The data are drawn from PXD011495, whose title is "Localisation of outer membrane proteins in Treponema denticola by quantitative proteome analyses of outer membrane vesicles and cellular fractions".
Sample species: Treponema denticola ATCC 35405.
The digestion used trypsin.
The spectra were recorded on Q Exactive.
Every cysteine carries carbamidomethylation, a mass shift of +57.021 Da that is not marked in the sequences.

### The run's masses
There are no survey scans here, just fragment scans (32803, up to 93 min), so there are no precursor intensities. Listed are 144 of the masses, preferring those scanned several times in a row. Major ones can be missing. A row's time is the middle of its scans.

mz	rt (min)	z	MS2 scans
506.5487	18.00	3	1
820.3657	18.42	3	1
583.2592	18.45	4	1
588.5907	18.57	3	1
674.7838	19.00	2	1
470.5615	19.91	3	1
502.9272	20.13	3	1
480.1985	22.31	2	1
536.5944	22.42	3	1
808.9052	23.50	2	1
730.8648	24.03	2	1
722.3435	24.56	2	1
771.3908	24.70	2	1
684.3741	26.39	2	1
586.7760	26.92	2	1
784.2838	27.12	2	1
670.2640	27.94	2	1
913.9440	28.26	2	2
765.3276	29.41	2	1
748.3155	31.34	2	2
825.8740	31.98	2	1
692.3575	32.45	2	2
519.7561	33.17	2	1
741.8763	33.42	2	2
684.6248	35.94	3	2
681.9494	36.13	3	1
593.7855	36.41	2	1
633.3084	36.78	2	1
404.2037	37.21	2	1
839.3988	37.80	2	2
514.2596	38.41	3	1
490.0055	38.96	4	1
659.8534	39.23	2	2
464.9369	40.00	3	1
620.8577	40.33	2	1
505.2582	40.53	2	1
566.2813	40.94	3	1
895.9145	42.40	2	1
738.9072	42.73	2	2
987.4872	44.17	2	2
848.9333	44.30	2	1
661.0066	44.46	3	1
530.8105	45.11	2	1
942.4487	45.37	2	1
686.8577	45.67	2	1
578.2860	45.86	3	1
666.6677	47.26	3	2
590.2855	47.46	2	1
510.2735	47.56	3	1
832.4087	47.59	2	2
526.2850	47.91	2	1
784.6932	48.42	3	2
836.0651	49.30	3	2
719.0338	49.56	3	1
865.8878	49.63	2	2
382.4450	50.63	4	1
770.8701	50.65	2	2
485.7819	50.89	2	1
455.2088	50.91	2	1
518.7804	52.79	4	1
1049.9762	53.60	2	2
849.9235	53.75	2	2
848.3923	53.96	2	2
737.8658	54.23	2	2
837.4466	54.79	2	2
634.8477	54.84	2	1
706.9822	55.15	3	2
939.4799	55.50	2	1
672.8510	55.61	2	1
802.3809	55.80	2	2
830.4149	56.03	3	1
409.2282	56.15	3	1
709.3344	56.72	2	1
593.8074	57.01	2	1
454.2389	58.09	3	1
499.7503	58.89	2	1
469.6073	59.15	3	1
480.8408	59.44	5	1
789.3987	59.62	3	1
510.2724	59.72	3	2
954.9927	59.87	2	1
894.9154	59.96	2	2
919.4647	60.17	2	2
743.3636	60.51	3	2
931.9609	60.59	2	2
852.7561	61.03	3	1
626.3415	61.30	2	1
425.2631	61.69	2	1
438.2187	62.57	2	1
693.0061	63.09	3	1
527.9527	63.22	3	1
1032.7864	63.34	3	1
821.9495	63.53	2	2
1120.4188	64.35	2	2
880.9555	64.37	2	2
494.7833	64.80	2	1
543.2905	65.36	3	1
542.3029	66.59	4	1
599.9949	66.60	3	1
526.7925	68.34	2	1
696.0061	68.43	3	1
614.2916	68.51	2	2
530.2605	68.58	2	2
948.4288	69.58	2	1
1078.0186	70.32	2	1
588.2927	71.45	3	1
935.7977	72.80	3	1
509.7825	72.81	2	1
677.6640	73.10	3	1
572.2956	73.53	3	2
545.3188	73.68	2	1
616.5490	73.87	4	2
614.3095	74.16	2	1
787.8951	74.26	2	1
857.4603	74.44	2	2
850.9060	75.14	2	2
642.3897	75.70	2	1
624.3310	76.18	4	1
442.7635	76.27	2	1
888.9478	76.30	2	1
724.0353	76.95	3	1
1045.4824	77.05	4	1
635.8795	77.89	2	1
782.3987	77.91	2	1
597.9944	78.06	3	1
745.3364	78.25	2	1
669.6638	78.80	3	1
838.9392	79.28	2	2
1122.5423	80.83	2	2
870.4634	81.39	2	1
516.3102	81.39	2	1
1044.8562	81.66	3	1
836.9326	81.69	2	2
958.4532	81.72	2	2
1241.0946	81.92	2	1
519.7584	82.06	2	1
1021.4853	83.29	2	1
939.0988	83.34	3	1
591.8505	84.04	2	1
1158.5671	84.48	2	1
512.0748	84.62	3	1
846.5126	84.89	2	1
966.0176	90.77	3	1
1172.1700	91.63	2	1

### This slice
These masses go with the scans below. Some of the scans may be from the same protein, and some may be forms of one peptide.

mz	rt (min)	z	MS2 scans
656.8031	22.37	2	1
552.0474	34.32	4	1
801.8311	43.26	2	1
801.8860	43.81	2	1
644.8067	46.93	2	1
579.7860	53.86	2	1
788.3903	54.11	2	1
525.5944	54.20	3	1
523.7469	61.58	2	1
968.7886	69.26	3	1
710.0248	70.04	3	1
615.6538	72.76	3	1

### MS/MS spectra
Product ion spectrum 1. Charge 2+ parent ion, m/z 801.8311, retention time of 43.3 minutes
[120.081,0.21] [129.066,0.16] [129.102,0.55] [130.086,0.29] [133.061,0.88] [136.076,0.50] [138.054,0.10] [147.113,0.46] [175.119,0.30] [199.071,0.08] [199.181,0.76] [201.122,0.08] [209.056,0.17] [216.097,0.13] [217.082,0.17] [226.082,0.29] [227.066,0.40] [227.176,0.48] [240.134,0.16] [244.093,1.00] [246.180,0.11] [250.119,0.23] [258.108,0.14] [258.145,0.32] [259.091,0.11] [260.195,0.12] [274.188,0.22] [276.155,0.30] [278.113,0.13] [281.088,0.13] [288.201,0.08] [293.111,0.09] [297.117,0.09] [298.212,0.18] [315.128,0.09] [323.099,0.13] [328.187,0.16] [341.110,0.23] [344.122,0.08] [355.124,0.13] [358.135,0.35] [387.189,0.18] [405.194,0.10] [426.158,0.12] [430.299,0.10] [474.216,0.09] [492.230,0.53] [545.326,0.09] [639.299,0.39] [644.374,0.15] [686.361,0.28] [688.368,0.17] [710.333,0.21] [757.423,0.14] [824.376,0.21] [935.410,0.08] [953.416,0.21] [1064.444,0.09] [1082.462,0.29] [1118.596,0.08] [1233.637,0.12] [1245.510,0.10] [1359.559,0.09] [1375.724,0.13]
Best candidate: DQNYEENAFSEEK
Probability correct: 99%
Alternatives: none
Protein: YD repeat protein (TDE_1558, Q73MF0)
Matched peaks:
immonium F 120.081
y1-H2O 129.102
y1-NH3 130.086
immonium Y 136.076
y1 147.113
internal SE-H2O 199.071
a2 216.097
internal SE 217.082
b2-H2O 226.082
b2-NH3 227.066
b2 244.093
internal NY-CO 250.119
y2-H2O 258.145
internal EE 259.091
y2 276.155
internal NY 278.113
internal YE 293.111
internal ENA-H2O 297.117
internal ENA 315.128
b3-NH3 341.110
b3 358.135
y3-H2O 387.189
y3 405.194
y4-H2O 474.216
y4 492.230
y5 639.299
y6 710.333
y7 824.376
y8-H2O 935.410
y8 953.416
y9-H2O 1064.444
y9 1082.462
y10 1245.510
y11 1359.559

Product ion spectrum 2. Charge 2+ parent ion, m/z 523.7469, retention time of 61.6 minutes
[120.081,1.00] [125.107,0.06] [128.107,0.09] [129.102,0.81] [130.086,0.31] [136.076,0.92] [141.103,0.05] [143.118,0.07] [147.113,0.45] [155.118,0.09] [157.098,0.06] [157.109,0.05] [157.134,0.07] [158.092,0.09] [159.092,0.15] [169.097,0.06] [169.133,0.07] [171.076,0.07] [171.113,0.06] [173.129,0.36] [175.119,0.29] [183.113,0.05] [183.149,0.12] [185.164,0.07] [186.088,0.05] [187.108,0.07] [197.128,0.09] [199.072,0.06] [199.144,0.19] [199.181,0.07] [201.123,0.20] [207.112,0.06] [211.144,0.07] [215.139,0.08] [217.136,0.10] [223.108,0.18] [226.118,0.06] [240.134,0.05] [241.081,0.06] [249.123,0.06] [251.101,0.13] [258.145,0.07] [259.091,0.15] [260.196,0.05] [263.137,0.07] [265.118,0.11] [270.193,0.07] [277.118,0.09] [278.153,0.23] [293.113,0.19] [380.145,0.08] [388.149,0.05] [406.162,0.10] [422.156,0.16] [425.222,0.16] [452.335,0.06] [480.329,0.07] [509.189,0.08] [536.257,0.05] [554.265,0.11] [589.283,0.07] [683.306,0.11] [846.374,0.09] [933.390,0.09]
Best candidate: LSYEEFMK
Probability correct: 99%
Alternatives: none
Protein: YD repeat protein (TDE_1558, Q73MF0)
Matched peaks:
immonium F 120.081
y1-H2O 129.102
y1-NH3 130.086
immonium Y 136.076
y1 147.113
a2 173.129
b2-H2O 183.113
b2 201.123
internal SY-CO 223.108
internal EE-H2O 241.081
internal EF-CO 249.123
internal SY 251.101
internal EE 259.091
internal YE-CO 265.118
internal EF 277.118
y2 278.153
internal YE 293.113
internal SYE 380.145
internal EEF-H2O 388.149
internal EEF 406.162
internal YEE 422.156
y3 425.222
internal SYEE 509.189
y4-H2O 536.257
y4 554.265
y5 683.306
y6 846.374

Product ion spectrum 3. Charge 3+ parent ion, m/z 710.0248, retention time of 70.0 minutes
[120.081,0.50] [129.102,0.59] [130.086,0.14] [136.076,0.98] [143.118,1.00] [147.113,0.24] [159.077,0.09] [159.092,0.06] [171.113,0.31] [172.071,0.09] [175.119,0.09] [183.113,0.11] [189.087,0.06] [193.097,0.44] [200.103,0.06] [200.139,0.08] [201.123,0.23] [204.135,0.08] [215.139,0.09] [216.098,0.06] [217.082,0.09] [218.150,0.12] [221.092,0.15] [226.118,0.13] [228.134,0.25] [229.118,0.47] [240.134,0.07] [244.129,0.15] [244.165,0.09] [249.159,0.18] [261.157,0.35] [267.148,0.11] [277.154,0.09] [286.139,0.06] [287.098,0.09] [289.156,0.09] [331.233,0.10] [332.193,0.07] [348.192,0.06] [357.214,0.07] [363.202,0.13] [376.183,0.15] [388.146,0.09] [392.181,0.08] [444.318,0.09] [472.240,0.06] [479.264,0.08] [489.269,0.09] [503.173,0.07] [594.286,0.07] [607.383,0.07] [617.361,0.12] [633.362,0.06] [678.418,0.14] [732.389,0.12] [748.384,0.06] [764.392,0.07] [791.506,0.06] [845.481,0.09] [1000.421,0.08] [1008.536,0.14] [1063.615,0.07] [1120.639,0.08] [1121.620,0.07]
Best candidate: GIGYIDTNGDIYLDKIDNK as its M+1 isotope
Probability correct: 90%
Alternatives: GIGYIDTN(+0.98)GDIYLDKIDNK [5%]
Protein: YD repeat protein (TDE_1558, Q73MF0)
Matched peaks (top candidate):
y1-H2O 129.102
y1-NH3 130.086
immonium Y 136.076
a2 143.118
y1 147.113
b2 171.113
internal NG 172.071
internal DT-CO 189.087
internal GY-CO 193.097
a3 200.139
internal ID-CO 201.123
internal TN 216.098
internal DT 217.082
internal GY 221.092
b3 228.134
internal ID 229.118
y2-NH3 244.129
internal YI-CO 249.159
y2 261.157
internal YI 277.154
internal GDI 286.139
internal NGD 287.098
internal LDK 357.214
y3 376.183
internal DTNG 388.146
internal YID 392.181
y4-NH3 472.240
y4 489.269
y5 617.361
y6 732.389
y8 1008.536
y9 1121.620

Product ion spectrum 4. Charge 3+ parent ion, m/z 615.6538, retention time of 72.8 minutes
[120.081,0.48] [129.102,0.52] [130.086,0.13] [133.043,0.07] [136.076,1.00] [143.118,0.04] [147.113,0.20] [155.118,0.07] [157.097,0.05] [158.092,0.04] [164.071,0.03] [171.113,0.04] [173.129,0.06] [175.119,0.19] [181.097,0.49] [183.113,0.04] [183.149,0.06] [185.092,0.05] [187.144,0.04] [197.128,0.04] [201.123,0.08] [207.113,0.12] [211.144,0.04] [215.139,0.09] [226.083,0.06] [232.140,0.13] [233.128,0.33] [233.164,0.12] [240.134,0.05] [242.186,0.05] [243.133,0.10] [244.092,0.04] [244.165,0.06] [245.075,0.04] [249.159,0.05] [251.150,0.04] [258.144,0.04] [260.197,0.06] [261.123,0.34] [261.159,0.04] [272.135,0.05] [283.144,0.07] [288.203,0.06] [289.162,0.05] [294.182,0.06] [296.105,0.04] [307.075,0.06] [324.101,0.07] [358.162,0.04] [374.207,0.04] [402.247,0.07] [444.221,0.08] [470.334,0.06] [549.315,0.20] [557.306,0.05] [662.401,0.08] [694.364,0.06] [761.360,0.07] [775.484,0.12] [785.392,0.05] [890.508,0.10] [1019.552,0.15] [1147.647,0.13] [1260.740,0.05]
Best candidate: YCPYIKEDLIFINR as its M+1 isotope
Probability correct: 99%
Alternatives: none
Protein: YD repeat protein (TDE_1558, Q73MF0)
Matched peaks:
immonium F 120.081
immonium C(cam) 133.043
immonium Y 136.076
y1-NH3 158.092
y1 175.119
y2-NH3 272.135
y2 289.162
a2 296.105
b2 324.101
internal EDL 358.162
internal PYI 374.207
y3 402.247
y4 549.315
y5 662.401
y6 775.484
y7 890.508
y8 1019.552
y9 1147.647
y10 1260.740

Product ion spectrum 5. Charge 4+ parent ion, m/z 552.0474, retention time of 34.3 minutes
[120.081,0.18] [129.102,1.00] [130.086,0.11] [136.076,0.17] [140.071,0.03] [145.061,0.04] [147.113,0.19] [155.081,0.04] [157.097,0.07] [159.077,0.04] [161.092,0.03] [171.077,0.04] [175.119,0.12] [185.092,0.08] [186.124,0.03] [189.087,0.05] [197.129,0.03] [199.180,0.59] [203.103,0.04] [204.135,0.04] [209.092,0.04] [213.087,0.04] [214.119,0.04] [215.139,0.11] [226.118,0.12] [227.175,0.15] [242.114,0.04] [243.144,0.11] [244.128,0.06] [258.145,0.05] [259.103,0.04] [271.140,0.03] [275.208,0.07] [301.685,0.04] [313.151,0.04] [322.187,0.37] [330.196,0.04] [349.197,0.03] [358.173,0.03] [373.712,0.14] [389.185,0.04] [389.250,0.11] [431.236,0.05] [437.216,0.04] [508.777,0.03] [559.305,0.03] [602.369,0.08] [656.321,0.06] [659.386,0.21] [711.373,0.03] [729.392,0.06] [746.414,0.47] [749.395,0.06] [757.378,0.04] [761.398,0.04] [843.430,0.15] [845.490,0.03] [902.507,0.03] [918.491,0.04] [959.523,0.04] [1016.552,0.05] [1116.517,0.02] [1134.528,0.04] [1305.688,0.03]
Best candidate: IIETSDKITSTGGGVSGGGVNKK
Probability correct: 99%
Alternatives: none
Protein: YD repeat protein (TDE_1558, Q73MF0)
Matched peaks:
y1-H2O 129.102
y1-NH3 130.086
y1 147.113
a2 199.180
internal GGV 214.119
internal GVS-H2O 226.118
b2 227.175
internal GVS 244.128
internal SGGG 259.103
internal GVN 271.140
y2 275.208
y6^2 301.685
y7^2 330.196
y8^2 373.712
y3 389.250
y12^2 508.777
y13^2 559.305
y6 602.369
y7 659.386
y8-NH3 729.392
y8 746.414
y9 845.490
y10 902.507
y11 959.523
y12 1016.552
y15 1305.688

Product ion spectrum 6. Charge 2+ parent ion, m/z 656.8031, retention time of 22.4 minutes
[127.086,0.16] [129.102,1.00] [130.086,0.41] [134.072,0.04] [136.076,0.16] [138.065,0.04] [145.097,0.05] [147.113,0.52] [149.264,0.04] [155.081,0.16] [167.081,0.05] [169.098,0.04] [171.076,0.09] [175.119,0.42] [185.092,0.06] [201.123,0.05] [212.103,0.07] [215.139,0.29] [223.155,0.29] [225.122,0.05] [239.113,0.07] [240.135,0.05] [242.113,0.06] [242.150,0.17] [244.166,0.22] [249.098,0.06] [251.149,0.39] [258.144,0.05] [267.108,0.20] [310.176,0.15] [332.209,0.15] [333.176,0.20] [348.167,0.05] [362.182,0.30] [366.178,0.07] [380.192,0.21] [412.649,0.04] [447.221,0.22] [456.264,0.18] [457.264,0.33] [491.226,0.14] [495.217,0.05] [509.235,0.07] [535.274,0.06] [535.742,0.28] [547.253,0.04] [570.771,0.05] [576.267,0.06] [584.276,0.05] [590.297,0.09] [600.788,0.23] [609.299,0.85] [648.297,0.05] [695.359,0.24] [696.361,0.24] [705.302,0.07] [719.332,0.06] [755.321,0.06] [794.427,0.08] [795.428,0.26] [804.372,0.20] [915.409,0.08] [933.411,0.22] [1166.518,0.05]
Best candidate: ELHEVEENGEK
Probability correct: 99%
Alternatives: none
Protein: YD repeat protein (TDE_1558, Q73MF0)
Matched peaks:
y1-H2O 129.102
y1-NH3 130.086
y1 147.113
a2 215.139
b2-H2O 225.122
y2-H2O 258.144
y3 333.176
internal HEV-H2O 348.167
b3-H2O 362.182
internal HEV 366.178
b3 380.192
y4 447.221
b4-H2O 491.226
internal HEVE 495.217
b4 509.235
y9^2 535.742
y5 576.267
b5-H2O 590.297
precursor-NH3^2 648.297
y6 705.302
b6-H2O 719.332
y7 804.372
y8-H2O 915.409
y8 933.411

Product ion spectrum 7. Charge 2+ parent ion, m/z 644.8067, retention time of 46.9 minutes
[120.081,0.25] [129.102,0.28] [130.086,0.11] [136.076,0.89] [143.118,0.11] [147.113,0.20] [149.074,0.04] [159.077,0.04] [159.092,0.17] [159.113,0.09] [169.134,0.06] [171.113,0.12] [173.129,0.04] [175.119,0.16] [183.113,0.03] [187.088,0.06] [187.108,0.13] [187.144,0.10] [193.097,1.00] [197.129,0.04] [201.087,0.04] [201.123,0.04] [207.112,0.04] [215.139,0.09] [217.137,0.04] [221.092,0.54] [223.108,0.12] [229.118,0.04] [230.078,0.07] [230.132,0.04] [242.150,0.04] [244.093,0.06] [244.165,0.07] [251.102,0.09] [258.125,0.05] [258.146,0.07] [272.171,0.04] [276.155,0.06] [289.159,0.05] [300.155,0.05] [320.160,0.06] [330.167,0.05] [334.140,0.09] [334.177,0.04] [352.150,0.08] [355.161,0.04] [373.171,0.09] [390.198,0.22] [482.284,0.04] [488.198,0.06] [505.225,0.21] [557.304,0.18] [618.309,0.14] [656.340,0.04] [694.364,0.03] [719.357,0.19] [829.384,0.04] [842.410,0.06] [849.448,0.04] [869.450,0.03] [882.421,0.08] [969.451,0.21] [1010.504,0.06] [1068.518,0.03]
Best candidate: GYVSYTLDNEK
Probability correct: 99%
Alternatives: none
Protein: YD repeat protein (TDE_1558, Q73MF0)
Matched peaks:
y1-H2O 129.102
y1-NH3 130.086
immonium Y 136.076
y1 147.113
internal VS-CO 159.113
internal VS 187.108
internal TL-CO 187.144
a2 193.097
internal TL-H2O 197.129
internal LD-CO 201.123
internal TL 215.139
b2 221.092
internal SY-CO 223.108
internal LD 229.118
internal DN 230.078
internal NE 244.093
internal SY 251.102
y2-H2O 258.146
y2 276.155
b3 320.160
internal TLD 330.167
internal SYT-H2O 334.140
internal SYT 352.150
y3-NH3 373.171
y3 390.198
y4-NH3 488.198
y4 505.225
y5 618.309
y6 719.357
y7 882.421
y8 969.451
y9 1068.518

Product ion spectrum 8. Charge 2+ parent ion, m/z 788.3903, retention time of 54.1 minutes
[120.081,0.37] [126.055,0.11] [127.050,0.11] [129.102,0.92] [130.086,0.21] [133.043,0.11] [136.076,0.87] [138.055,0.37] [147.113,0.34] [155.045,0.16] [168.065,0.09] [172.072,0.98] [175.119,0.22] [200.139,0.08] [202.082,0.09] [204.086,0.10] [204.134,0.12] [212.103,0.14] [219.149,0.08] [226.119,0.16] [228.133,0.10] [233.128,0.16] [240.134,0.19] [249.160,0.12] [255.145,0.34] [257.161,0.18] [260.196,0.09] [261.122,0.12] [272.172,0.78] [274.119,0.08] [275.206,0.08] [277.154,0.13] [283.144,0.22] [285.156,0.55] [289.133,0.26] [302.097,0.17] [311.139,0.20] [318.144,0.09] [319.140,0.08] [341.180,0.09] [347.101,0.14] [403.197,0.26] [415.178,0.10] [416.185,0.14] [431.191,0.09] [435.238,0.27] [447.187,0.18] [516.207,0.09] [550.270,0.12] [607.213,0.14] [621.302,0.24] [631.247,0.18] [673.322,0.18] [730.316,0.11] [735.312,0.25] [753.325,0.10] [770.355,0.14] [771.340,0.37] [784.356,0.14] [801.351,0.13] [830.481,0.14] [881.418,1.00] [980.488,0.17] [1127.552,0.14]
Best candidate: GNLYFVPYGECKK as its M+1 isotope
Probability correct: 99%
Alternatives: none
Protein: YD repeat protein (TDE_1558, Q73MF0)
Matched peaks:
immonium F 120.081
y1-H2O 129.102
y1-NH3 130.086
immonium C(cam) 133.043
immonium Y 136.076
y1 147.113
b2-NH3 155.045
b2 172.072
a3 257.161
y2 275.206
b3 285.156
internal PYG 318.144
internal GEC 347.101
b4-NH3 431.191
y3 435.238
internal PYGE 447.187
y5 621.302
internal PYGECK 735.312
y7 881.418
y8 980.488
y9 1127.552

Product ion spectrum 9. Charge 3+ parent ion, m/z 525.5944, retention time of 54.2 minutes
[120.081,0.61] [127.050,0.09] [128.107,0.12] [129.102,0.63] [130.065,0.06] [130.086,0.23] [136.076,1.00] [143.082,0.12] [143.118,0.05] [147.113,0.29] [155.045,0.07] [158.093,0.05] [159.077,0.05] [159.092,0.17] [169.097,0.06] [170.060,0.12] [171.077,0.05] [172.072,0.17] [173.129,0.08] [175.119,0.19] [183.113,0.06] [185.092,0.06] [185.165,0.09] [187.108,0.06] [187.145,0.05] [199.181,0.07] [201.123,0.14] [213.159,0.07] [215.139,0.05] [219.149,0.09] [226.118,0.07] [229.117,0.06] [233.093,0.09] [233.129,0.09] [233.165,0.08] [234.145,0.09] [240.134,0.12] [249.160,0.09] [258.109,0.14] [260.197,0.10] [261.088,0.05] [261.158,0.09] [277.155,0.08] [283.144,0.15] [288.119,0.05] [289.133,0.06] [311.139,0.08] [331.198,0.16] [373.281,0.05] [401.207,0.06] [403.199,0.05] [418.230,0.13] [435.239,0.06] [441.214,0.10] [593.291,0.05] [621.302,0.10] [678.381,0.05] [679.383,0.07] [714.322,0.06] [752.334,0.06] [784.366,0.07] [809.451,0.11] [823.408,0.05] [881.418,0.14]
Best candidate: GNLYFVPYGECKK
Probability correct: 99%
Alternatives: none
Protein: YD repeat protein (TDE_1558, Q73MF0)
Matched peaks:
immonium F 120.081
y1-H2O 129.102
y1-NH3 130.086
immonium Y 136.076
y1 147.113
b2-NH3 155.045
b2 172.072
y3 435.239
y7^2 441.214
y5 621.302
y6 784.366
y7 881.418

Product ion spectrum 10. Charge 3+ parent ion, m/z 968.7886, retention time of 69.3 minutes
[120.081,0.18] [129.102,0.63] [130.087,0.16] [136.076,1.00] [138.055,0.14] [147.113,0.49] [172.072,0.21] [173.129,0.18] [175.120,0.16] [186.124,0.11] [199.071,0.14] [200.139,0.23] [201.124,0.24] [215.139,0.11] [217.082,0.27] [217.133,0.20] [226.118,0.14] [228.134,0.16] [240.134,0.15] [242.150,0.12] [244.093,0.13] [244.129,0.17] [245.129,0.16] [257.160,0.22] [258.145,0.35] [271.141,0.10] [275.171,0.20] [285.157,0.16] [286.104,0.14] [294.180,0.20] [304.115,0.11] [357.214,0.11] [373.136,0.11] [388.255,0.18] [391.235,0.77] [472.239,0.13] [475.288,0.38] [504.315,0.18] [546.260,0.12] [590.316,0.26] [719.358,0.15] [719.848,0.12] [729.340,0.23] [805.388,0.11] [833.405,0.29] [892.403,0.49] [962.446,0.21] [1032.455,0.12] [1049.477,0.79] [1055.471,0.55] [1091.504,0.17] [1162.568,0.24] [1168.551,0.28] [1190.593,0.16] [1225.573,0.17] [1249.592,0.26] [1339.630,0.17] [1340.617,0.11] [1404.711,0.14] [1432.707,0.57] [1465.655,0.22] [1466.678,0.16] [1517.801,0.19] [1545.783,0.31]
Best candidate: KDIDEQYYIGNVSESLSENEDSLQK as its M+1 isotope
Probability correct: 99%
Alternatives: none
Protein: YD repeat protein (TDE_1558, Q73MF0)
Matched peaks:
y1-H2O 129.102
y1-NH3 130.087
immonium Y 136.076
y1 147.113
internal GN 172.072
internal SL-CO 173.129
internal SE-H2O 199.071
internal SL 201.124
internal SE 217.082
b2-H2O 226.118
internal LQ 242.150
internal EN 244.093
b2 244.129
y2-H2O 257.160
y2-NH3 258.145
internal GNV 271.141
y2 275.171
internal IGN 285.157
internal SES-H2O 286.104
internal SES 304.115
b3 357.214
internal DEQ 373.136
y3 388.255
b4 472.239
y4 475.288
y5 590.316
y6 719.358
b12^2 719.848
b6 729.340
y7 833.405
b7 892.403
y8 962.446
y9-NH3 1032.455
y9 1049.477
b8 1055.471
y10 1162.568
b9 1168.551
b10 1225.573
y11 1249.592
b11 1339.630
y13 1465.655

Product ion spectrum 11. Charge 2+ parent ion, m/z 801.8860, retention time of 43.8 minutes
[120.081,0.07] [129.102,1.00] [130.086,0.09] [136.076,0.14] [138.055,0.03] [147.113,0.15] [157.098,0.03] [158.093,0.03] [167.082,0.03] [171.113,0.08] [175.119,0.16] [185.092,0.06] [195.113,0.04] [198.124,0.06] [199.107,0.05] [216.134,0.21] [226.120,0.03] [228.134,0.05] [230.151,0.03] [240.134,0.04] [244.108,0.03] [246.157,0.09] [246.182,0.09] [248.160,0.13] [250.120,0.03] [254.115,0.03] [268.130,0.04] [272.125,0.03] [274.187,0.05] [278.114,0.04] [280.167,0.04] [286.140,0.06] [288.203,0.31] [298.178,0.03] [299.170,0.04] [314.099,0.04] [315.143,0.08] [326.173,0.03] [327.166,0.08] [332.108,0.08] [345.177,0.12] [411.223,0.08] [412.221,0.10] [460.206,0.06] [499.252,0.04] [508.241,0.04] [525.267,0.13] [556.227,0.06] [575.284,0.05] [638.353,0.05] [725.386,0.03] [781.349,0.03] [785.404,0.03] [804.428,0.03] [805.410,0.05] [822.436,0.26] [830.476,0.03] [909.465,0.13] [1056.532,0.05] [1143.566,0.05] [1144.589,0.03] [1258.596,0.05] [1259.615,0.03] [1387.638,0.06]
Best candidate: SKEDSFSPSLNYTK
Probability correct: 99%
Alternatives: none
Protein: YD repeat protein (TDE_1558, Q73MF0)
Matched peaks:
immonium F 120.081
y1-H2O 129.102
y1-NH3 130.086
immonium Y 136.076
y1 147.113
internal SP-CO 157.098
internal SP-H2O 167.082
internal SP 185.092
b2-H2O 198.124
b2-NH3 199.107
b2 216.134
internal LN 228.134
y2-H2O 230.151
y2 248.160
internal NY-CO 250.120
internal SPS-H2O 254.115
internal SPS 272.125
internal NY 278.114
internal PSL-H2O 280.167
internal PSL 298.178
internal EDS-H2O 314.099
b3-H2O 327.166
internal EDS 332.108
b3 345.177
y3 411.223
internal PSLN 412.221
b4 460.206
y4-NH3 508.241
y4 525.267
internal PSLNY 575.284
y5 638.353
y6 725.386
y7-H2O 804.428
y7-NH3 805.410
y7 822.436
y8 909.465
y9 1056.532
y10 1143.566
y11 1258.596
y12 1387.638

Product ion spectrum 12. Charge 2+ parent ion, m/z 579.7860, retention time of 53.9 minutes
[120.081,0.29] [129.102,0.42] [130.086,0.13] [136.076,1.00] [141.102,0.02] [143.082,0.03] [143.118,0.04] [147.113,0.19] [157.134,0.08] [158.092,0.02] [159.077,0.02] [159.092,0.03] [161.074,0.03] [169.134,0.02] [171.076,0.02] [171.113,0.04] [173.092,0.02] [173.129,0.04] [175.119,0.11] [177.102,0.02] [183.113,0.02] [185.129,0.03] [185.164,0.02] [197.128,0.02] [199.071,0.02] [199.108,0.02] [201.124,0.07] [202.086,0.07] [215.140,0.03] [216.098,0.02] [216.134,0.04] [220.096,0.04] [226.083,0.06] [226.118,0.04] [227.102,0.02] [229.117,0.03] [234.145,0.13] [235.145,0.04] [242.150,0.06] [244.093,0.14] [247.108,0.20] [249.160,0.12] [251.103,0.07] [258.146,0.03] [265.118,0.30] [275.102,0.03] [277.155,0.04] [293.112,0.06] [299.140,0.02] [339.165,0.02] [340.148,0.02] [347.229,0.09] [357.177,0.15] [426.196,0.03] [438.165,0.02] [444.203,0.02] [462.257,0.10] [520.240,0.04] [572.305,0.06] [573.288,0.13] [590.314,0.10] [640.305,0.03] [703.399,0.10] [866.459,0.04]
Best candidate: EYYIQDLSK
Probability correct: 99%
Alternatives: none
Protein: YD repeat protein (TDE_1558, Q73MF0)
Matched peaks:
y1-H2O 129.102
y1-NH3 130.086
immonium Y 136.076
y1 147.113
internal LS-CO 173.129
internal LS-H2O 183.113
internal LS 201.124
internal QD-CO 216.098
y2-H2O 216.134
internal DL 229.117
y2 234.145
internal IQ 242.150
internal QD 244.093
internal YI-CO 249.160
a2 265.118
b2-H2O 275.102
internal YI 277.155
b2 293.112
y3 347.229
internal IQD 357.177
b3-H2O 438.165
y4 462.257
internal YIQD 520.240
y5-H2O 572.305
y5-NH3 573.288
y5 590.314
y6 703.399
y7 866.459

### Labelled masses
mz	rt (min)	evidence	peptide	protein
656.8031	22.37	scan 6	ELHEVEENGEK	YD repeat protein (Q73MF0)
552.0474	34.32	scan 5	IIETSDKITSTGGGVSGGGVNKK	YD repeat protein (Q73MF0)
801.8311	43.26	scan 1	DQNYEENAFSEEK	YD repeat protein (Q73MF0)
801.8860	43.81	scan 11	SKEDSFSPSLNYTK	YD repeat protein (Q73MF0)
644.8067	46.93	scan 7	GYVSYTLDNEK	YD repeat protein (Q73MF0)
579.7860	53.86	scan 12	EYYIQDLSK	YD repeat protein (Q73MF0)
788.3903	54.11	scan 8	GNLYFVPYGECKK as its M+1 isotope	YD repeat protein (Q73MF0)
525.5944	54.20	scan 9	GNLYFVPYGECKK	YD repeat protein (Q73MF0)
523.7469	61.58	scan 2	LSYEEFMK	YD repeat protein (Q73MF0)
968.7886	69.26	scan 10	KDIDEQYYIGNVSESLSENEDSLQK as its M+1 isotope	YD repeat protein (Q73MF0)
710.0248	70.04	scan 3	GIGYIDTNGDIYLDKIDNK as its M+1 isotope	YD repeat protein (Q73MF0)
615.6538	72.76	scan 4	YCPYIKEDLIFINR as its M+1 isotope	YD repeat protein (Q73MF0)

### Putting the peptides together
- Scans 1, 2, 3, 4, 5, 6, 7, 8, 9, 10, 11 and 12: 11 peptides of YD repeat protein (TDE_1558, Q73MF0). These scans cover residues 765-777, 997-1015, 1071-1078, 1085-1095, 1298-1308, 1346-1358, 1424-1462, 1491-1504 and 1584-1615 of its 3320 residues.